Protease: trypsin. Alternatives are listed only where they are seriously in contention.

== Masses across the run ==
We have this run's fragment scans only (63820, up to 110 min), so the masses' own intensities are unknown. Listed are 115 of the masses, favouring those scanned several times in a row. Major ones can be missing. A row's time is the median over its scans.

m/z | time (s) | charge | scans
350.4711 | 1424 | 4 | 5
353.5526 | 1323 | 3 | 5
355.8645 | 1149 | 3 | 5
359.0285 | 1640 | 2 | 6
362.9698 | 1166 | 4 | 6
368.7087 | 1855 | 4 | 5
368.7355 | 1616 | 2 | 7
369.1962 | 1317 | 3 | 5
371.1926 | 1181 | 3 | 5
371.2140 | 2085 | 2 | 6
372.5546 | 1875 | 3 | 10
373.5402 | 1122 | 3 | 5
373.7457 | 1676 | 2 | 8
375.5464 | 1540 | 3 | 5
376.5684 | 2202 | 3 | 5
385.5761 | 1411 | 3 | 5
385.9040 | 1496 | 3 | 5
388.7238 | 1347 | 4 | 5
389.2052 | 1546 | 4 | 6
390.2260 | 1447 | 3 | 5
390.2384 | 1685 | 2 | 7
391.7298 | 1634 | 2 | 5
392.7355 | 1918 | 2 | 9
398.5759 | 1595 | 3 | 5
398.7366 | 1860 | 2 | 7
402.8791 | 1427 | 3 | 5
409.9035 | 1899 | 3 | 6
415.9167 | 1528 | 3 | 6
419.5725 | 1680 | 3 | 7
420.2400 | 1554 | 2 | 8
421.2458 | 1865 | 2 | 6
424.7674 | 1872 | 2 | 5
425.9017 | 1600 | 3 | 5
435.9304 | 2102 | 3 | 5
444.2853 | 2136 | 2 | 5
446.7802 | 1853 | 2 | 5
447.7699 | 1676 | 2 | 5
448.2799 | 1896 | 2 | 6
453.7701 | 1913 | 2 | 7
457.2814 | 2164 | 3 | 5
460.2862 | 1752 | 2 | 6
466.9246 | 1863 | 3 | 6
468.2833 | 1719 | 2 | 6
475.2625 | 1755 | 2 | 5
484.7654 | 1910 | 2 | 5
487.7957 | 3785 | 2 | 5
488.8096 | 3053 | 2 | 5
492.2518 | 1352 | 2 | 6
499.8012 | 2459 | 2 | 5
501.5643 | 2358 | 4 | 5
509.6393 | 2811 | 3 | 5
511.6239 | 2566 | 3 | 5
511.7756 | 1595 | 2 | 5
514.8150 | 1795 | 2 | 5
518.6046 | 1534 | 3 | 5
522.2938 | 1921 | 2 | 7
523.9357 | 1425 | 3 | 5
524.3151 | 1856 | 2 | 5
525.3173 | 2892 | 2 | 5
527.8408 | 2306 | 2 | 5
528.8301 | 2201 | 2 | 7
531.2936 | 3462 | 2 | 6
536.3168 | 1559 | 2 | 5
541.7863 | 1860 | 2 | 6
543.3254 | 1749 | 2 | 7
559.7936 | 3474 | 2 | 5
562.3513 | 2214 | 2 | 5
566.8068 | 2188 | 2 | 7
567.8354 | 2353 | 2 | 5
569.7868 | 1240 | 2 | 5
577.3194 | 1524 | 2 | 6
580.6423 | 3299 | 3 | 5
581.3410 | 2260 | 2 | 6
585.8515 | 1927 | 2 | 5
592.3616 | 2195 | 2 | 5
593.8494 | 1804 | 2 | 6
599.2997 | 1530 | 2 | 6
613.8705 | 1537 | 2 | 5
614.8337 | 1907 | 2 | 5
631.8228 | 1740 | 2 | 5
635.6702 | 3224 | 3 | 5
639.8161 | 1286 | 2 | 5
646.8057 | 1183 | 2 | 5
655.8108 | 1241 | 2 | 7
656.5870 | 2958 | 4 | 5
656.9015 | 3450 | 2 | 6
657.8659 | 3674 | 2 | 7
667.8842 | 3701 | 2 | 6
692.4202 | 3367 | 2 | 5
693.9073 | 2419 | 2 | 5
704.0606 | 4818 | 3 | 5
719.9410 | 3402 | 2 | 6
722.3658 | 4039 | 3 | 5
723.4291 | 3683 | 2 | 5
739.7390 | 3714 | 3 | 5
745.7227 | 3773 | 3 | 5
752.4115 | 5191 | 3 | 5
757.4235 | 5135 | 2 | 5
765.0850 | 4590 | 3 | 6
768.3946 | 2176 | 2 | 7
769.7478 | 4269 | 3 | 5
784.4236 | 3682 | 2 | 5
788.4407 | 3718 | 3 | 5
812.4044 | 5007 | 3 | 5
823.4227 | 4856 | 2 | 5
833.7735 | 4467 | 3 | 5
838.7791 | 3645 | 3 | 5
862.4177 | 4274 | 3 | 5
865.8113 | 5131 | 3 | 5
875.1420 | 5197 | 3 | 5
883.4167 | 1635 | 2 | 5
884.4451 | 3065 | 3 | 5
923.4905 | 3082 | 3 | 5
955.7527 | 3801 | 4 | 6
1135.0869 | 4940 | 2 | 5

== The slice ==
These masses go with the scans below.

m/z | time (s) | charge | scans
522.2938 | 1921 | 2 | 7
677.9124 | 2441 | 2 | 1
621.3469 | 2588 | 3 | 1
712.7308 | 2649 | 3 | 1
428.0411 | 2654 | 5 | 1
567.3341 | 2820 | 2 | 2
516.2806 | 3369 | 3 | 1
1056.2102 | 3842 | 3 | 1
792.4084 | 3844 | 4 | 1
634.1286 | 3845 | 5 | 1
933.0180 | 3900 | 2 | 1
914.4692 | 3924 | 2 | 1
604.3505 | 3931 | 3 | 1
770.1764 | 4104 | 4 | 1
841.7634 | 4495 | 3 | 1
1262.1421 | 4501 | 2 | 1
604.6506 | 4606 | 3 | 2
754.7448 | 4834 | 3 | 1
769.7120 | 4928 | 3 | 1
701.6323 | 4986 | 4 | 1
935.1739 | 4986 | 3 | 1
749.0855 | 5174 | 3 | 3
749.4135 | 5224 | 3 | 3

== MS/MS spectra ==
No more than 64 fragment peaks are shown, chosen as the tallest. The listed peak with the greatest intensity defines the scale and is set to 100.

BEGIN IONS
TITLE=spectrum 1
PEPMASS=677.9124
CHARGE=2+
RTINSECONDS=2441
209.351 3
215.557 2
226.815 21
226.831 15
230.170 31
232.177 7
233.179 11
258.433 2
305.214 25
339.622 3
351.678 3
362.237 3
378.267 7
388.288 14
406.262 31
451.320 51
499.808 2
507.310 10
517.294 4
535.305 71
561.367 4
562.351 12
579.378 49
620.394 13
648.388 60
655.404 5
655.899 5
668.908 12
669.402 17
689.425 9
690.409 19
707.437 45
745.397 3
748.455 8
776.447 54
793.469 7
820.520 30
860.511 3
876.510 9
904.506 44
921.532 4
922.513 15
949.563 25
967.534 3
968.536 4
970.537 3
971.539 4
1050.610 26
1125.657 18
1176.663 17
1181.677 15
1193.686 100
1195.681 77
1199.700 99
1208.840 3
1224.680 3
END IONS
Marked peaks:
* 451.32 = y1
* 579.38 = y2
* 707.44 = y4
* 820.52 = y5
* 949.56 = y6
* 406.26 = b1
* 535.31 = b2
* 648.39 = b3
* 776.45 = b5
* 904.51 = b6
* 561.37 = y2-H2O
* 562.35 = y2-NH3
* 689.43 = y4-H2O
* 690.41 = y4-NH3
* 517.29 = b2-H2O
* 378.27 = a1
* 507.31 = a2
* 620.39 = a3
* 748.46 = a5
* 876.51 = a6
* 668.91 = parent-H2O²⁺
* 669.40 = parent-NH3²⁺
* 305.21 = whole tag
Interpretation: [+304.2071]-TELGAQK[+304.2071] (fairly confident)

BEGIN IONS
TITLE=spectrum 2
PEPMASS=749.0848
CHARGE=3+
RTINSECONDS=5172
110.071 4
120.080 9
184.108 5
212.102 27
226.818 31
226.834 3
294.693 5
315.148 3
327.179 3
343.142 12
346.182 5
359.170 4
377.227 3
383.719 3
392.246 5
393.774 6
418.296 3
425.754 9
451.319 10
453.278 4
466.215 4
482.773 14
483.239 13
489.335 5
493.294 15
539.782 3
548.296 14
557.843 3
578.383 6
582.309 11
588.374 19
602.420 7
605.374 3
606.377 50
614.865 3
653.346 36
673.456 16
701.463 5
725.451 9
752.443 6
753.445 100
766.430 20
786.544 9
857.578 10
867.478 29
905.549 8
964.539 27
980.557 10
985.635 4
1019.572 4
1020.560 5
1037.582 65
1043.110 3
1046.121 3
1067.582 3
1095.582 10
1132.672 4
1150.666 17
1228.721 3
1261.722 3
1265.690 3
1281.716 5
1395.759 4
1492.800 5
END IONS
Marked peaks:
* 346.18 = y3
* 483.24 = y4
* 582.31 = y5
* 653.35 = y6
* 327.18 = y6²⁺
* 766.43 = y7
* 383.72 = y7²⁺
* 867.48 = y8
* 980.56 = y9
* 1037.58 = y10
* 1150.67 = y11
* 1281.72 = y12
* 1395.76 = y13
* 1492.80 = y14
* 392.25 = b1
* 493.29 = b2
* 606.38 = b3
* 753.45 = b4
* 964.54 = b6
* 1095.58 = b7
* 1265.69 = b9
* 466.22 = y4-NH3
* 1019.57 = y10-H2O
* 1020.56 = y10-NH3
* 578.38 = a3
* 725.45 = a4
* 1067.58 = a7
* 184.11 = internal PN-CO
* 212.10 = internal PN
* 343.14 = internal PNM
* 359.17 = internal FPN
* 110.07 = immonium H
* 120.08 = immonium F
Interpretation: [+304.2071]-STIFPNMIGLTIAVHNGR (confident)
Probable co-eluting peptide: [+304.2071]-LAIALAQEGGIGFIHK[+304.2071], charge 3, m/z 749.45; its peaks: y1 451.32, b2 489.34, y2 588.37, b3 602.42, b4 673.46, y3 701.46, b5 786.54, b6 857.58, y5 905.55, b7 985.64, y8 1132.67, b10 1228.72, y9 1261.72

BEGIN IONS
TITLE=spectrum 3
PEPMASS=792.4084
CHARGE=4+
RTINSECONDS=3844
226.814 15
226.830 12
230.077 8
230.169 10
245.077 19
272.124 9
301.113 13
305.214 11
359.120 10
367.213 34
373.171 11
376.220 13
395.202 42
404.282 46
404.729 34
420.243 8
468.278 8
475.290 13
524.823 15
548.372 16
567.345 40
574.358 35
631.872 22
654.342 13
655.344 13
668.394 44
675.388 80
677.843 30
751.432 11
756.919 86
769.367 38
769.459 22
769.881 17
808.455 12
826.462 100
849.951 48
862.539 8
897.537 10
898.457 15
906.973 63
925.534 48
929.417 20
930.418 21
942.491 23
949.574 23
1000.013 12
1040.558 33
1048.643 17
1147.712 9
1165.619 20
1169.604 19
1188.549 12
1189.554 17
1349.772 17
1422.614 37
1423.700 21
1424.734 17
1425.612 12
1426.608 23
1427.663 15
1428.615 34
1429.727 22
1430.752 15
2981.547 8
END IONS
Marked peaks:
* 548.37 = y2
* 862.54 = y5
* 949.57 = y6
* 475.29 = y6²⁺
* 1048.64 = y7
* 524.82 = y7²⁺
* 1147.71 = y8
* 574.36 = y8²⁺
* 631.87 = y9²⁺
* 1349.77 = y10
* 675.39 = y10²⁺
* 756.92 = y11²⁺
* 849.95 = y13²⁺
* 906.97 = y14²⁺
* 942.49 = y15²⁺
* 404.28 = b1
* 567.35 = b2
* 668.39 = b3
* 826.46 = b5
* 925.53 = b6
* 1040.56 = b7
* 1169.60 = b8
* 898.46 = y14-NH3²⁺
* 751.43 = b4-H2O
* 808.46 = b5-H2O
* 897.54 = a6
* 230.08 = internal ND
* 245.08 = internal DE
* 272.12 = internal GVD
* 301.11 = internal AND
* 359.12 = internal DEN
* 373.17 = internal TGVD
* 305.21 = whole tag
Interpretation: [+304.2071]-VYTTGVDENANDAYSDVVSGTRPK[+304.2071] (confident)

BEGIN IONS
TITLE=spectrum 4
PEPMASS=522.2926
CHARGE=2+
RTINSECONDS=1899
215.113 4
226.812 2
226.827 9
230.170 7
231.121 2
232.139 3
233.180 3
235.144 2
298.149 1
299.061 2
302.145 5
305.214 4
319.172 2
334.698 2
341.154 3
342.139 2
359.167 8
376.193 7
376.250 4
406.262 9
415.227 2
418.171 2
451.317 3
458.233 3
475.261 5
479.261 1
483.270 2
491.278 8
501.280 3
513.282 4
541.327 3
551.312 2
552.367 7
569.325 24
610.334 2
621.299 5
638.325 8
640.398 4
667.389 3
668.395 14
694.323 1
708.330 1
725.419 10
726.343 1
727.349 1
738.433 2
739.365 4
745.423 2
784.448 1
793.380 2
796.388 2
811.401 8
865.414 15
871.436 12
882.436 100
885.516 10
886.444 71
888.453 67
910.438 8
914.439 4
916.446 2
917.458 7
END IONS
Marked peaks:
* 232.14 = y2
* 319.17 = y3
* 376.19 = y4
* 475.26 = y5
* 638.33 = y6
* 406.26 = b1
* 569.33 = b2
* 668.40 = b3
* 725.42 = b4
* 215.11 = y2-NH3
* 302.15 = y3-NH3
* 359.17 = y4-NH3
* 458.23 = y5-NH3
* 621.30 = y6-NH3
* 551.31 = b2-H2O
* 541.33 = a2
* 640.40 = a3
* 305.21 = whole tag
Interpretation: [+304.2071]-TYVGSGR (confident)

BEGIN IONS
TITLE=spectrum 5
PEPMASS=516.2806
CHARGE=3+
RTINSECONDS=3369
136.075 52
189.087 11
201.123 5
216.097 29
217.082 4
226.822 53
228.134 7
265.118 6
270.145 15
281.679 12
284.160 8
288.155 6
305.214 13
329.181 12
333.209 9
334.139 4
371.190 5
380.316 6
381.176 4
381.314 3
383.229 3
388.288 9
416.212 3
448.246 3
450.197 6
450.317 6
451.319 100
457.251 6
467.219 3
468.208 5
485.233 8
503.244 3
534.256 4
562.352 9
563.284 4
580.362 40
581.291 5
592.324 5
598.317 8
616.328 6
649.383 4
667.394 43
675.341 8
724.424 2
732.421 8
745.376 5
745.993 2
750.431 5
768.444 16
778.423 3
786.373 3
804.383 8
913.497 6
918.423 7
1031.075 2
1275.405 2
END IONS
Marked peaks:
* 451.32 = y1
* 580.36 = y2
* 667.39 = y3
* 768.44 = y4
* 216.10 = b2
* 329.18 = b3
* 416.21 = b4
* 503.24 = b5
* 616.33 = b6
* 562.35 = y2-H2O
* 281.68 = y2-H2O²⁺
* 649.38 = y3-H2O
* 750.43 = y4-H2O
* 913.50 = y5-H2O
* 457.25 = y5-H2O²⁺
* 485.23 = b5-H2O
* 598.32 = b6-H2O
* 189.09 = internal TS
* 201.12 = internal LS
* 217.08 = internal SE
* 228.13 = internal NL
* 265.12 = internal YT
* 270.15 = internal LSS-H2O
* 288.16 = internal LSS
* 136.08 = immonium Y
* 305.21 = whole tag
Interpretation: TNLSSLYTSEK[+304.2071] (confident)

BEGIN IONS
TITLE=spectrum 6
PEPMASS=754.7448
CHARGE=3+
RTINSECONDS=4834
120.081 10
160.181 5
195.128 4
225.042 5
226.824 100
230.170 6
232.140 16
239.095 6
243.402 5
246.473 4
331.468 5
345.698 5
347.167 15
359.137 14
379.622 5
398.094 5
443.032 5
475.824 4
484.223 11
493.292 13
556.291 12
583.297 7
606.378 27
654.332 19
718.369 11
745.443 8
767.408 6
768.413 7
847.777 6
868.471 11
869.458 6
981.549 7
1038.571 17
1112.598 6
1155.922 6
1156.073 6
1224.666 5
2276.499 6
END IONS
Marked peaks:
* 232.14 = y2
* 347.17 = y3
* 484.22 = y4
* 583.30 = y5
* 654.33 = y6
* 767.41 = y7
* 868.47 = y8
* 981.55 = y9
* 1038.57 = y10
* 493.29 = b2
* 606.38 = b3
* 1224.67 = b8
* 359.14 = internal PNM[+15.9949]
* 120.08 = immonium F
Interpretation: [+304.2071]-STIFPNM[+15.9949]IGLTIAVHN[+0.9840]GR (fairly confident)

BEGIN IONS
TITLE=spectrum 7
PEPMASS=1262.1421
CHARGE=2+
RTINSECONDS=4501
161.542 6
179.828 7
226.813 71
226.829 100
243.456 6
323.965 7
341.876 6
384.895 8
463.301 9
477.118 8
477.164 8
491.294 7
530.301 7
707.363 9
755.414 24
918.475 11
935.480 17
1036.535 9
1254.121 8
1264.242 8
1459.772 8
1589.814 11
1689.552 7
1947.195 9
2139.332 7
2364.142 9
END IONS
Marked peaks:
* 530.30 = y4
* 755.41 = y6
* 918.48 = y7
* 1459.77 = y12
* 491.29 = b1
* 707.36 = b3
* 935.48 = b5
* 463.30 = a1
Interpretation: [+304.2071]-WSELDEQTQALYPQQNLR (fairly confident)

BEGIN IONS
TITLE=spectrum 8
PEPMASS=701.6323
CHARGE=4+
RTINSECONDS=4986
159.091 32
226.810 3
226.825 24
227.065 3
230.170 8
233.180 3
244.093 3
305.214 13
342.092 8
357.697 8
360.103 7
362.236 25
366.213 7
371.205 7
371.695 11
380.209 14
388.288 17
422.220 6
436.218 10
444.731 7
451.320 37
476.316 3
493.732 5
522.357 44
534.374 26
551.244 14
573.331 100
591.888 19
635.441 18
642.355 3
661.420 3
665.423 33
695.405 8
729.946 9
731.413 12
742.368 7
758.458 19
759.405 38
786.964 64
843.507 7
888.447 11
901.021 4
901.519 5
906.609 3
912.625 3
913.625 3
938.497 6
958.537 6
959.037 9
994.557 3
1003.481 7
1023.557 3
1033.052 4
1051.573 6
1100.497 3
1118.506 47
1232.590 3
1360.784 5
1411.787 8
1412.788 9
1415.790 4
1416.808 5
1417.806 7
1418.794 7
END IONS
Marked peaks:
* 451.32 = y1
* 522.36 = y2
* 635.44 = y3
* 534.37 = y4²⁺
* 591.89 = y5²⁺
* 665.42 = y6²⁺
* 729.95 = y7²⁺
* 758.46 = y8²⁺
* 786.96 = y9²⁺
* 843.51 = y10²⁺
* 901.02 = y11²⁺
* 958.54 = y12²⁺
* 362.24 = b1
* 573.33 = b3
* 759.41 = b4
* 888.45 = b5
* 1003.48 = b6
* 1118.51 = b7
* 1100.50 = b7-H2O
* 731.41 = a4
* 244.09 = internal GGE
* 342.09 = internal EDD-H2O
* 360.10 = internal EDD
* 661.42 = internal DK[+304.2071]L
* 695.41 = internal FDK[+304.2071]
* 159.09 = immonium W
* 305.21 = whole tag
* 901.52 = y11²⁺+i
* 959.04 = y12²⁺+i
Interpretation: [+304.2071]-GPNWEDDLGGEFDK[+304.2071]LAK[+304.2071] (confident)

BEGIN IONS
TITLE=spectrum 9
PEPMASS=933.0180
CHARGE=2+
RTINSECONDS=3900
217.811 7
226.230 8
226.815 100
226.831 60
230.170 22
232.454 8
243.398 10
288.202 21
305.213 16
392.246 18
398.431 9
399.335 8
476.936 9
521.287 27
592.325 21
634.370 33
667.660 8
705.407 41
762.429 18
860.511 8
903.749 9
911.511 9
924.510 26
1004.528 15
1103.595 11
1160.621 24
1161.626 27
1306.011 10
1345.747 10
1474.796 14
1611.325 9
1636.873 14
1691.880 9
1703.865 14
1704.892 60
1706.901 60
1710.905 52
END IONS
Marked peaks:
* 288.20 = y2
* 1004.53 = y10
* 1103.60 = y11
* 1160.62 = y12
* 392.25 = b1
* 521.29 = b2
* 592.33 = b3
* 705.41 = b4
* 762.43 = b5
* 924.51 = parent-NH3²⁺
* 305.21 = whole tag
* 1161.63 = y12+i
Interpretation: [+304.2071]-SEALGVSTVTAGAELR (fairly confident)

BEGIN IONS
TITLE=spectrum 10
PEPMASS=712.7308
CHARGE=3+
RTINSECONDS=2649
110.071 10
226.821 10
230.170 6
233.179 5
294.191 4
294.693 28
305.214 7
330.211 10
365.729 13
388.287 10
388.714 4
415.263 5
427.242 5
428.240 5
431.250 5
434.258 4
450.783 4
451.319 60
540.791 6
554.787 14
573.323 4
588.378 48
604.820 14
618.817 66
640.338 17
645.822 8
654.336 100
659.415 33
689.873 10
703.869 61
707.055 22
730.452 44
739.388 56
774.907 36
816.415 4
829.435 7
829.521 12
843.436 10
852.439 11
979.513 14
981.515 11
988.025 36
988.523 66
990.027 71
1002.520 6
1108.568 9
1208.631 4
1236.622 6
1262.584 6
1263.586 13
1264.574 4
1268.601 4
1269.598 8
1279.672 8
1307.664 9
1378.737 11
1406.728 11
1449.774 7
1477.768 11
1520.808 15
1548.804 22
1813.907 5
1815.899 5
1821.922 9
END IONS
Marked peaks:
* 451.32 = y1
* 588.38 = y2
* 294.69 = y2²⁺
* 659.42 = y3
* 330.21 = y3²⁺
* 730.45 = y4
* 365.73 = y4²⁺
* 829.52 = y5
* 415.26 = y5²⁺
* 450.78 = y6²⁺
* 434.26 = b1
* 388.71 = b4²⁺
* 1108.57 = b7
* 554.79 = b7²⁺
* 1236.62 = b8
* 618.82 = b8²⁺
* 1307.66 = b9
* 654.34 = b9²⁺
* 1406.73 = b10
* 703.87 = b10²⁺
* 1477.77 = b11
* 739.39 = b11²⁺
* 1548.80 = b12
* 774.91 = b12²⁺
* 843.44 = b13²⁺
* 816.42 = b5-NH3
* 645.82 = b9-NH3²⁺
* 1208.63 = a8
* 1279.67 = a9
* 1378.74 = a10
* 1449.77 = a11
* 1520.81 = a12
* 707.06 = parent-NH3³⁺
* 110.07 = immonium H
* 305.21 = whole tag
Interpretation: [+304.2071]-ERGEGFQQAVAAHK[+304.2071] (confident)

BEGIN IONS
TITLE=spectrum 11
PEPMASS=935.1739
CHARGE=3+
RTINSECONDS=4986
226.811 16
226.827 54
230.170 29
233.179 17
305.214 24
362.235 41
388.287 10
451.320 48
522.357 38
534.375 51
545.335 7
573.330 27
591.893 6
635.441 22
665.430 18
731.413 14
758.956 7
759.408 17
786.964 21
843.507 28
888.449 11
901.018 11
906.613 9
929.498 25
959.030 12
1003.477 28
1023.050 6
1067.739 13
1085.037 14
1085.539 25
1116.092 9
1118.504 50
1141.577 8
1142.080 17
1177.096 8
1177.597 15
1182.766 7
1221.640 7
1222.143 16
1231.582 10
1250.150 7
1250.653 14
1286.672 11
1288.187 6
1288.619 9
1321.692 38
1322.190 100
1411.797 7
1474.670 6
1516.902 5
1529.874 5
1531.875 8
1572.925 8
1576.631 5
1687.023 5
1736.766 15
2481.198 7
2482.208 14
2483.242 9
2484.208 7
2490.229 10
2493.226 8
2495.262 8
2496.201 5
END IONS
The same neutral mass as scan 8, at another charge and at about the same time. The peaks in common include scan 8's y1, y2, y3, y4²⁺, y5²⁺, y9²⁺, y10²⁺ and y11²⁺.
Marked peaks:
* 451.32 = y1
* 522.36 = y2
* 635.44 = y3
* 1067.74 = y4
* 534.38 = y4²⁺
* 1182.77 = y5
* 591.89 = y5²⁺
* 1572.93 = y9
* 786.96 = y9²⁺
* 843.51 = y10²⁺
* 901.02 = y11²⁺
* 1023.05 = y13²⁺
* 1116.09 = y14²⁺
* 1221.64 = y16²⁺
* 362.24 = b1
* 573.33 = b3
* 759.41 = b4
* 888.45 = b5
* 1003.48 = b6
* 1118.50 = b7
* 1231.58 = b8
* 1288.62 = b9
* 1474.67 = b11
* 1736.77 = b13
* 1085.04 = b14²⁺
* 1141.58 = b15²⁺
* 1177.10 = b16²⁺
* 545.34 = a3
* 731.41 = a4
* 929.50 = parent-NH3³⁺
* 305.21 = whole tag
* 1085.54 = b14²⁺+i
* 1142.08 = b15²⁺+i
* 1177.60 = b16²⁺+i
* 1222.14 = y16²⁺+i
Interpretation: [+304.2071]-GPNWEDDLGGEFDK[+304.2071]LAK[+304.2071] (confident)

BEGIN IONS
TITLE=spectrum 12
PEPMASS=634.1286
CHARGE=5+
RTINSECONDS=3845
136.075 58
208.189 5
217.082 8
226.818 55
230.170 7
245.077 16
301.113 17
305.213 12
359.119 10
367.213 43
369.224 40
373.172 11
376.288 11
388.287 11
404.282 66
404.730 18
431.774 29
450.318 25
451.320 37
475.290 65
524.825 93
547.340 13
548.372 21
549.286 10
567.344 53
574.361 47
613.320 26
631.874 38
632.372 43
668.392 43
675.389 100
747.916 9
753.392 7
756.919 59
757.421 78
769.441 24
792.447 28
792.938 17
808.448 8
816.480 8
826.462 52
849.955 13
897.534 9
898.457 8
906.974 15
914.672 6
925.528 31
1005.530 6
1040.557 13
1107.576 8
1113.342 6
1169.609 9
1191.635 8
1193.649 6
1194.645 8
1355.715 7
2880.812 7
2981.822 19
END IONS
The same neutral mass as scan 3, in a different charge state and at about the same time. Shared peaks include scan 3's y6²⁺, y7²⁺, y8²⁺, y9²⁺, y10²⁺, y11²⁺, y13²⁺ and y14²⁺.
Marked peaks:
* 451.32 = y1
* 548.37 = y2
* 431.77 = y5²⁺
* 475.29 = y6²⁺
* 524.83 = y7²⁺
* 574.36 = y8²⁺
* 631.87 = y9²⁺
* 675.39 = y10²⁺
* 756.92 = y11²⁺
* 849.96 = y13²⁺
* 906.97 = y14²⁺
* 404.28 = b1
* 567.34 = b2
* 668.39 = b3
* 769.44 = b4
* 826.46 = b5
* 925.53 = b6
* 1040.56 = b7
* 1169.61 = b8
* 747.92 = y11-H2O²⁺
* 898.46 = y14-NH3²⁺
* 808.45 = b5-H2O
* 376.29 = a1
* 897.53 = a6
* 217.08 = internal DE-CO
* 245.08 = internal DE
* 301.11 = internal AND
* 359.12 = internal DEN
* 373.17 = internal TGVD
* 136.08 = immonium Y
* 305.21 = whole tag
* 632.37 = y9²⁺+i
* 757.42 = y11²⁺+i
Interpretation: [+304.2071]-VYTTGVDENANDAYSDVVSGTRPK[+304.2071] (confident)

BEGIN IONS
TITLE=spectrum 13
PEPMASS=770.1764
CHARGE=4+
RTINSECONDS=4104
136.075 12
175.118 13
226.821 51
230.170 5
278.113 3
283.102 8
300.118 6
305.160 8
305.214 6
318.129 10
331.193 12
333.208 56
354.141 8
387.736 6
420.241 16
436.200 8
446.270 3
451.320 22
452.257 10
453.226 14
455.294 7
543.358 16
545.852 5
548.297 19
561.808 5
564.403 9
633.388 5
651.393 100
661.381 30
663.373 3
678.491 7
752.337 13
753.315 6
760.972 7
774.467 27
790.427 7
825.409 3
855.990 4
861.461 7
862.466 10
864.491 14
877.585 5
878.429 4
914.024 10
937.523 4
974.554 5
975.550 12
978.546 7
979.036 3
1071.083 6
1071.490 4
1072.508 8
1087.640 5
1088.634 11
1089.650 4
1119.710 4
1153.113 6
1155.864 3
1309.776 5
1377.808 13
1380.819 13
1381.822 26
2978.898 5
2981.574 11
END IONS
Marked peaks:
* 175.12 = y1
* 543.36 = y5
* 545.85 = y7²⁺
* 864.49 = y13²⁺
* 914.02 = y14²⁺
* 978.55 = y15²⁺
* 1071.08 = y17²⁺
* 548.30 = b3
* 661.38 = b4
* 774.47 = b5
* 937.52 = b6
* 633.39 = a4
* 136.08 = immonium Y
* 305.21 = whole tag
Interpretation: [+304.2071]-GGEIIYNAEVSGLNEHK[+304.2071]N[+0.9840]GVVIR (fairly confident)

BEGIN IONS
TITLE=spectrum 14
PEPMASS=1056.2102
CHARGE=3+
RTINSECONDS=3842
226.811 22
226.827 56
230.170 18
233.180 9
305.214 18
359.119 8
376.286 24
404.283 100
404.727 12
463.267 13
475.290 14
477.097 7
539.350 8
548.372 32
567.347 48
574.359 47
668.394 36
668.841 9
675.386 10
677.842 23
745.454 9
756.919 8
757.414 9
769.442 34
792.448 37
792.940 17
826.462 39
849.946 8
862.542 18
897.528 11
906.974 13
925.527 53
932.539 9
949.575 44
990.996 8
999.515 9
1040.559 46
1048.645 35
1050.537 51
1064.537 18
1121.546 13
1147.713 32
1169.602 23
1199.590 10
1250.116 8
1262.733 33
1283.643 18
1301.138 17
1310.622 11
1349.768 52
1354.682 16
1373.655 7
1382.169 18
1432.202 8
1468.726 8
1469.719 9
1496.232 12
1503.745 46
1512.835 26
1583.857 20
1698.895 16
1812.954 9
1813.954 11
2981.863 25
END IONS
The same neutral mass as scan 12, in a different charge state and at about the same time. The peaks in common include scan 12's b8, y2, y6²⁺, y8²⁺, y10²⁺, y11²⁺, y13²⁺ and y14²⁺.
Marked peaks:
* 548.37 = y2
* 862.54 = y5
* 949.58 = y6
* 475.29 = y6²⁺
* 1048.65 = y7
* 1147.71 = y8
* 574.36 = y8²⁺
* 1262.73 = y9
* 1349.77 = y10
* 675.39 = y10²⁺
* 1512.84 = y11
* 756.92 = y11²⁺
* 1583.86 = y12
* 1698.90 = y13
* 849.95 = y13²⁺
* 1812.95 = y14
* 906.97 = y14²⁺
* 999.52 = y16²⁺
* 1121.55 = y18²⁺
* 1199.59 = y20²⁺
* 1250.12 = y21²⁺
* 1382.17 = y23²⁺
* 404.28 = b1
* 567.35 = b2
* 668.39 = b3
* 769.44 = b4
* 826.46 = b5
* 925.53 = b6
* 1040.56 = b7
* 1169.60 = b8
* 1283.64 = b9
* 1354.68 = b10
* 1468.73 = b11
* 932.54 = y6-NH3
* 991.00 = y16-NH3²⁺
* 1373.66 = y23-NH3²⁺
* 376.29 = a1
* 539.35 = a2
* 1050.54 = parent-NH3³⁺
* 359.12 = internal DEN
* 305.21 = whole tag
* 757.41 = y11²⁺+i
* 1469.72 = b11+i
* 1813.95 = y14+i
Interpretation: [+304.2071]-VYTTGVDENANDAYSDVVSGTRPK[+304.2071] (confident)

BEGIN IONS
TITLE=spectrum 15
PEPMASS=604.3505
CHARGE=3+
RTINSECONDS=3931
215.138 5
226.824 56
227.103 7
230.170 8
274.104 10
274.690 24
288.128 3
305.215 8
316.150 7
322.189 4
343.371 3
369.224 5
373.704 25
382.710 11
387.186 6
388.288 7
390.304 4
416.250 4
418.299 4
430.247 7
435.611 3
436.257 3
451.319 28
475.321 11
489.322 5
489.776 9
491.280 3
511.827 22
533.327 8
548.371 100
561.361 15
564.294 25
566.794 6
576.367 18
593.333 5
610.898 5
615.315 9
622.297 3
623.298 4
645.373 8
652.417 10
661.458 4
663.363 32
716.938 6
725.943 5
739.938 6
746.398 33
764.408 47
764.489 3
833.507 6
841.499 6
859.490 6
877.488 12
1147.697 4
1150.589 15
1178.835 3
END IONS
Marked peaks:
* 451.32 = y1
* 548.37 = y2
* 274.69 = y2²⁺
* 661.46 = y3
* 833.51 = y5
* 564.29 = b3
* 663.36 = b4
* 764.41 = b5
* 877.49 = b6
* 1150.59 = b9
* 746.40 = b5-H2O
* 859.49 = b6-H2O
* 215.14 = internal TL
* 274.10 = internal TGD
* 316.15 = internal DVT
* 387.19 = internal LTGD
* 305.22 = whole tag
Interpretation: [+304.2071]-SGDVTLTGDLPK[+304.2071] (confident)

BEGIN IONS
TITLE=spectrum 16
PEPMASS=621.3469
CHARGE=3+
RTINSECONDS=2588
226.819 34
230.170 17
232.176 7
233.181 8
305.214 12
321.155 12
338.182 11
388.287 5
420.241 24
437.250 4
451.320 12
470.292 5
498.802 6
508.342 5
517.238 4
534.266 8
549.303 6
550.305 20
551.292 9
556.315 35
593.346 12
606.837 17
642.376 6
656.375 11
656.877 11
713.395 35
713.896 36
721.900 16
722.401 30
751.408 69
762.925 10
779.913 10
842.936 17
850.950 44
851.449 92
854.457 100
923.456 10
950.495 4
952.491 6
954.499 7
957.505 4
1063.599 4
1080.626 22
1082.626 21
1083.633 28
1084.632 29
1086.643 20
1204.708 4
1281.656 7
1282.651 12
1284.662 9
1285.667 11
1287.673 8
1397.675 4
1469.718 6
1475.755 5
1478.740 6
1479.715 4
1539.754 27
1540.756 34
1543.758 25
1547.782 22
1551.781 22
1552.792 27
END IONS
Marked peaks:
* 338.18 = y2
* 437.25 = y3
* 551.29 = y4
* 751.41 = y6
* 923.46 = y8
* 721.90 = y10²⁺
* 420.24 = b1
* 470.29 = b3²⁺
* 498.80 = b4²⁺
* 556.32 = b5²⁺
* 606.84 = b6²⁺
* 656.38 = b7²⁺
* 713.40 = b8²⁺
* 762.93 = b9²⁺
* 321.16 = y2-NH3
* 534.27 = y4-NH3
* 305.21 = whole tag
* 656.88 = b7²⁺+i
* 713.90 = b8²⁺+i
Interpretation: [+304.2071]-DSK[+304.2071]GDTVNVYR (confident)

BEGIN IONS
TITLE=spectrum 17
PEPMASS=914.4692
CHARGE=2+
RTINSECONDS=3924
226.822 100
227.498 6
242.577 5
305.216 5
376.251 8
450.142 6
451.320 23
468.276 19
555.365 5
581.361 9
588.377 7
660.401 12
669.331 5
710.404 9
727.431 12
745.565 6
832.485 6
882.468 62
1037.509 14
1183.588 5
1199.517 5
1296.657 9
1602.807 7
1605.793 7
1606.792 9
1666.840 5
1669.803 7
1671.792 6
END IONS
Marked peaks:
* 451.32 = y1
* 727.43 = y3
* 468.28 = b1
* 581.36 = b2
* 710.40 = b3
* 1296.66 = y8-CH4SO
* 1037.51 = b6-CH4SO
* 882.47 = parent-CH4SO²⁺
* 305.22 = whole tag
Interpretation: [+304.2071]-YLEM[+15.9949]EDFEK[+304.2071] (confident)

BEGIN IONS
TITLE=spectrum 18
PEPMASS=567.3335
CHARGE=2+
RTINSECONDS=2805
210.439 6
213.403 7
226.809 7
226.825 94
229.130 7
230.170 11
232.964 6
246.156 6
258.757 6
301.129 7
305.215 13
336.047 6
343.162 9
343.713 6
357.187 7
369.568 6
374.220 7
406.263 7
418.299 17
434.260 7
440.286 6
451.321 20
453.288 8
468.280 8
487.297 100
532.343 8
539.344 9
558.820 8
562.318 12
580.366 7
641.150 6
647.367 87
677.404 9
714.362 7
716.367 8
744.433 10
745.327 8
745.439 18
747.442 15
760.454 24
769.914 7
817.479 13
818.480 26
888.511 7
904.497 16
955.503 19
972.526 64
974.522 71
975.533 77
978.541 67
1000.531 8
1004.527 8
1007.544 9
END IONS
Marked peaks:
* 246.16 = y2
* 374.22 = y3
* 487.30 = y4
* 716.37 = y6
* 418.30 = b1
* 532.34 = b2
* 647.37 = b3
* 760.45 = b4
* 888.51 = b5
* 229.13 = y2-NH3
* 357.19 = y3-NH3
* 558.82 = parent-NH3²⁺
* 343.16 = internal NDI
* 305.22 = whole tag
Interpretation: [+304.2071]-LNDIQAR (fairly confident)

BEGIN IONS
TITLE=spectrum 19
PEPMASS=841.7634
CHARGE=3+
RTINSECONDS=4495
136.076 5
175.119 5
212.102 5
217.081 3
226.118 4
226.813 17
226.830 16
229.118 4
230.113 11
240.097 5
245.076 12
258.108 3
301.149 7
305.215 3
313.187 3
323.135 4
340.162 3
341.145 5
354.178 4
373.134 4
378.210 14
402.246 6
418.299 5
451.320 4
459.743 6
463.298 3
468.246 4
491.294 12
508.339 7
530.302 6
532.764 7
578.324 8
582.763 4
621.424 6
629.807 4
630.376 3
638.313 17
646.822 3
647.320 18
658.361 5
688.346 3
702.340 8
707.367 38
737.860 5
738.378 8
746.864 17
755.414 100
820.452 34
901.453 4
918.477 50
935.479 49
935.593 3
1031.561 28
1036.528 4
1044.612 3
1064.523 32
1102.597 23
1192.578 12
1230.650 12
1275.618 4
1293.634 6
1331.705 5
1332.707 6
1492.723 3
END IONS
The same neutral mass as scan 7, at another charge and at about the same time. Shared peaks include scan 7's b1, b3, b5, y4, y6 and y7.
Marked peaks:
* 175.12 = y1
* 402.25 = y3
* 530.30 = y4
* 658.36 = y5
* 755.41 = y6
* 378.21 = y6²⁺
* 918.48 = y7
* 459.74 = y7²⁺
* 1031.56 = y8
* 1102.60 = y9
* 1230.65 = y10
* 1331.71 = y11
* 491.29 = b1
* 578.32 = b2
* 707.37 = b3
* 820.45 = b4
* 935.48 = b5
* 1064.52 = b6
* 1192.58 = b7
* 1293.63 = b8
* 1492.72 = b10
* 901.45 = y7-NH3
* 1275.62 = b8-H2O
* 463.30 = a1
* 1036.53 = a6
* 212.10 = internal QT-H2O
* 217.08 = internal SE
* 226.12 = internal PQ
* 229.12 = internal LD
* 230.11 = internal QT
* 240.10 = internal EQ-H2O
* 245.08 = internal DE
* 258.11 = internal EQ
* 301.15 = internal TQA
* 313.19 = internal QAL
* 354.18 = internal PQQ
* 373.13 = internal DEQ
* 136.08 = immonium Y
* 305.22 = whole tag
* 1332.71 = y11+i
Interpretation: [+304.2071]-WSELDEQTQALYPQQNLR (confident)

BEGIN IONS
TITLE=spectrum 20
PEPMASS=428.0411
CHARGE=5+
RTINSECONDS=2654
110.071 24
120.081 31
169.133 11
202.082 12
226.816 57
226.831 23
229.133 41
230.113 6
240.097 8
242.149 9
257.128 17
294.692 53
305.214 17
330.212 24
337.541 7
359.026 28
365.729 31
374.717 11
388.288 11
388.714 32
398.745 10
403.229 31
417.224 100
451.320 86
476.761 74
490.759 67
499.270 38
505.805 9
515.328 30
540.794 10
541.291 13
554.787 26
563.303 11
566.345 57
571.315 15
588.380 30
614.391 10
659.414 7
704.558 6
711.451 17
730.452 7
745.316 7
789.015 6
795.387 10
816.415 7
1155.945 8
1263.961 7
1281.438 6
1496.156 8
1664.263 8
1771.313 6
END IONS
The same neutral mass as scan 10, at another charge and at about the same time. Shared peaks include that scan's b7²⁺, y1, y2, y2²⁺, y3, y3²⁺, y4 and y4²⁺.
Marked peaks:
* 451.32 = y1
* 588.38 = y2
* 294.69 = y2²⁺
* 659.41 = y3
* 330.21 = y3²⁺
* 730.45 = y4
* 365.73 = y4²⁺
* 388.71 = b4²⁺
* 417.22 = b5²⁺
* 490.76 = b6²⁺
* 554.79 = b7²⁺
* 816.42 = b5-NH3
* 242.15 = internal AVA
* 110.07 = immonium H
* 120.08 = immonium F
* 305.21 = whole tag
Interpretation: [+304.2071]-ERGEGFQQAVAAHK[+304.2071] (confident)

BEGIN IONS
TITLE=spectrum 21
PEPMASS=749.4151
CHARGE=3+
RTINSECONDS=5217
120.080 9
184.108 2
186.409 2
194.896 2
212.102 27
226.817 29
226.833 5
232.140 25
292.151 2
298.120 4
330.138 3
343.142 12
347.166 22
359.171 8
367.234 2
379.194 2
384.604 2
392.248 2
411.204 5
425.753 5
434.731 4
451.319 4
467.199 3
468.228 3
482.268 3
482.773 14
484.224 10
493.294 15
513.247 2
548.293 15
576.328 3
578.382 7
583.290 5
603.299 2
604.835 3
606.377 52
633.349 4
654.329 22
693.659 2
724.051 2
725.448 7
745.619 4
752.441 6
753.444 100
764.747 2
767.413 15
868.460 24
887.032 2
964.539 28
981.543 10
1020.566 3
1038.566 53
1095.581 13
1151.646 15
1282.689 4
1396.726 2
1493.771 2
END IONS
Compared with scan 2, the neutral mass is about 0.99 Da heavier. Recurring here: that scan's b1, b2, b3, b4, b6 and b7. Shifted by that mass: that scan's y3 to 347.17, y4 to 484.22, y5 to 583.29, y6 to 654.33, y7 to 767.41.
Marked peaks:
* 232.14 = y2
* 347.17 = y3
* 484.22 = y4
* 583.29 = y5
* 292.15 = y5²⁺
* 654.33 = y6
* 767.41 = y7
* 868.46 = y8
* 434.73 = y8²⁺
* 981.54 = y9
* 1038.57 = y10
* 1151.65 = y11
* 576.33 = y11²⁺
* 1282.69 = y12
* 1396.73 = y13
* 1493.77 = y14
* 392.25 = b1
* 493.29 = b2
* 606.38 = b3
* 753.44 = b4
* 964.54 = b6
* 1095.58 = b7
* 330.14 = y3-NH3
* 467.20 = y4-NH3
* 482.27 = y9-H2O²⁺
* 578.38 = a3
* 725.45 = a4
* 184.11 = internal PN-CO
* 212.10 = internal PN
* 343.14 = internal PNM
* 359.17 = internal FPN
* 513.25 = internal PNMIG
* 120.08 = immonium F
Interpretation: [+304.2071]-STIFPNMIGLTIAVHN[+0.9840]GR (confident)

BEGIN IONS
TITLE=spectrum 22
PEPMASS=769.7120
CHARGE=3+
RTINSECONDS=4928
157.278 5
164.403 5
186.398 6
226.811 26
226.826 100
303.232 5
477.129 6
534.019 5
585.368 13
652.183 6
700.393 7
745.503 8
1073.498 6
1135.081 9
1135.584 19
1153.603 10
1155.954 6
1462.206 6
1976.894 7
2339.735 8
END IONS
Marked peaks: nothing assigned
Interpretation: unassigned

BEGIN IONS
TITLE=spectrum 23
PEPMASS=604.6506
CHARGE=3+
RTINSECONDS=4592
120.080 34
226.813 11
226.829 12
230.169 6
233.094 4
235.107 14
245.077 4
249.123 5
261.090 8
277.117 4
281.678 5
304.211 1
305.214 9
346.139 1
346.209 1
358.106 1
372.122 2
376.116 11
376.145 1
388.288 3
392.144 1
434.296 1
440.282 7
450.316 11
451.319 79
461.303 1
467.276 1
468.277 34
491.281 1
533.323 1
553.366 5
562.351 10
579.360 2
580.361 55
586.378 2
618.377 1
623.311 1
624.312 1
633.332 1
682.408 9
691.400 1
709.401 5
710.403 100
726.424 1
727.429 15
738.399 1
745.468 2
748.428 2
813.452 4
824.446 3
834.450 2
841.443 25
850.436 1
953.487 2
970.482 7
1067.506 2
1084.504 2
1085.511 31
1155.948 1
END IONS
Against scan 17, the neutral mass is about 15.99 Da lighter. Shared peaks include that scan's b1, b3, y1 and y3.
Marked peaks:
* 451.32 = y1
* 580.36 = y2
* 727.43 = y3
* 468.28 = b1
* 710.40 = b3
* 841.44 = b4
* 970.48 = b5
* 1085.51 = b6
* 434.30 = y1-NH3
* 562.35 = y2-H2O
* 281.68 = y2-H2O²⁺
* 824.45 = y4-H2O
* 953.49 = y5-H2O
* 1067.51 = b6-H2O
* 440.28 = a1
* 553.37 = a2
* 682.41 = a3
* 813.45 = a4
* 233.09 = internal EM-CO
* 245.08 = internal ED
* 249.12 = internal FE-CO
* 261.09 = internal EM
* 277.12 = internal FE
* 358.11 = internal MED-H2O
* 376.12 = internal MED
* 392.14 = internal EDF
* 120.08 = immonium F
* 305.21 = whole tag
Interpretation: [+304.2071]-YLEMEDFEK[+304.2071] (confident)

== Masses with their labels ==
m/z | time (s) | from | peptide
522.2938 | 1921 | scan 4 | [+304.2071]-TYVGSGR
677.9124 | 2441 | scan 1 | [+304.2071]-TELGAQK[+304.2071]
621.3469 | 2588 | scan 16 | [+304.2071]-DSK[+304.2071]GDTVNVYR
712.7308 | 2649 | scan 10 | [+304.2071]-ERGEGFQQAVAAHK[+304.2071]
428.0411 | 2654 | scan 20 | [+304.2071]-ERGEGFQQAVAAHK[+304.2071]
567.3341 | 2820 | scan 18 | [+304.2071]-LNDIQAR
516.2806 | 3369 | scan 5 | TNLSSLYTSEK[+304.2071]
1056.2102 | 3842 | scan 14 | [+304.2071]-VYTTGVDENANDAYSDVVSGTRPK[+304.2071]
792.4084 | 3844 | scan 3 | [+304.2071]-VYTTGVDENANDAYSDVVSGTRPK[+304.2071]
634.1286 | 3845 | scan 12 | [+304.2071]-VYTTGVDENANDAYSDVVSGTRPK[+304.2071]
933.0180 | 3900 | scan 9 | [+304.2071]-SEALGVSTVTAGAELR
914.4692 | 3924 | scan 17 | [+304.2071]-YLEM[+15.9949]EDFEK[+304.2071]
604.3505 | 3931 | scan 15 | [+304.2071]-SGDVTLTGDLPK[+304.2071]
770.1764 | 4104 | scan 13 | [+304.2071]-GGEIIYNAEVSGLNEHK[+304.2071]N[+0.9840]GVVIR
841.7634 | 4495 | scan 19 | [+304.2071]-WSELDEQTQALYPQQNLR
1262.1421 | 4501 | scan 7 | [+304.2071]-WSELDEQTQALYPQQNLR
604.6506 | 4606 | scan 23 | [+304.2071]-YLEMEDFEK[+304.2071]
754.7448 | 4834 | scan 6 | [+304.2071]-STIFPNM[+15.9949]IGLTIAVHN[+0.9840]GR
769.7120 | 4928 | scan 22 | unlabelled
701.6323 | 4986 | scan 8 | [+304.2071]-GPNWEDDLGGEFDK[+304.2071]LAK[+304.2071]
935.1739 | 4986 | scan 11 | [+304.2071]-GPNWEDDLGGEFDK[+304.2071]LAK[+304.2071]
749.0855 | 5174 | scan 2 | [+304.2071]-STIFPNMIGLTIAVHNGR
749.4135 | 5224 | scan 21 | [+304.2071]-STIFPNMIGLTIAVHN[+0.9840]GR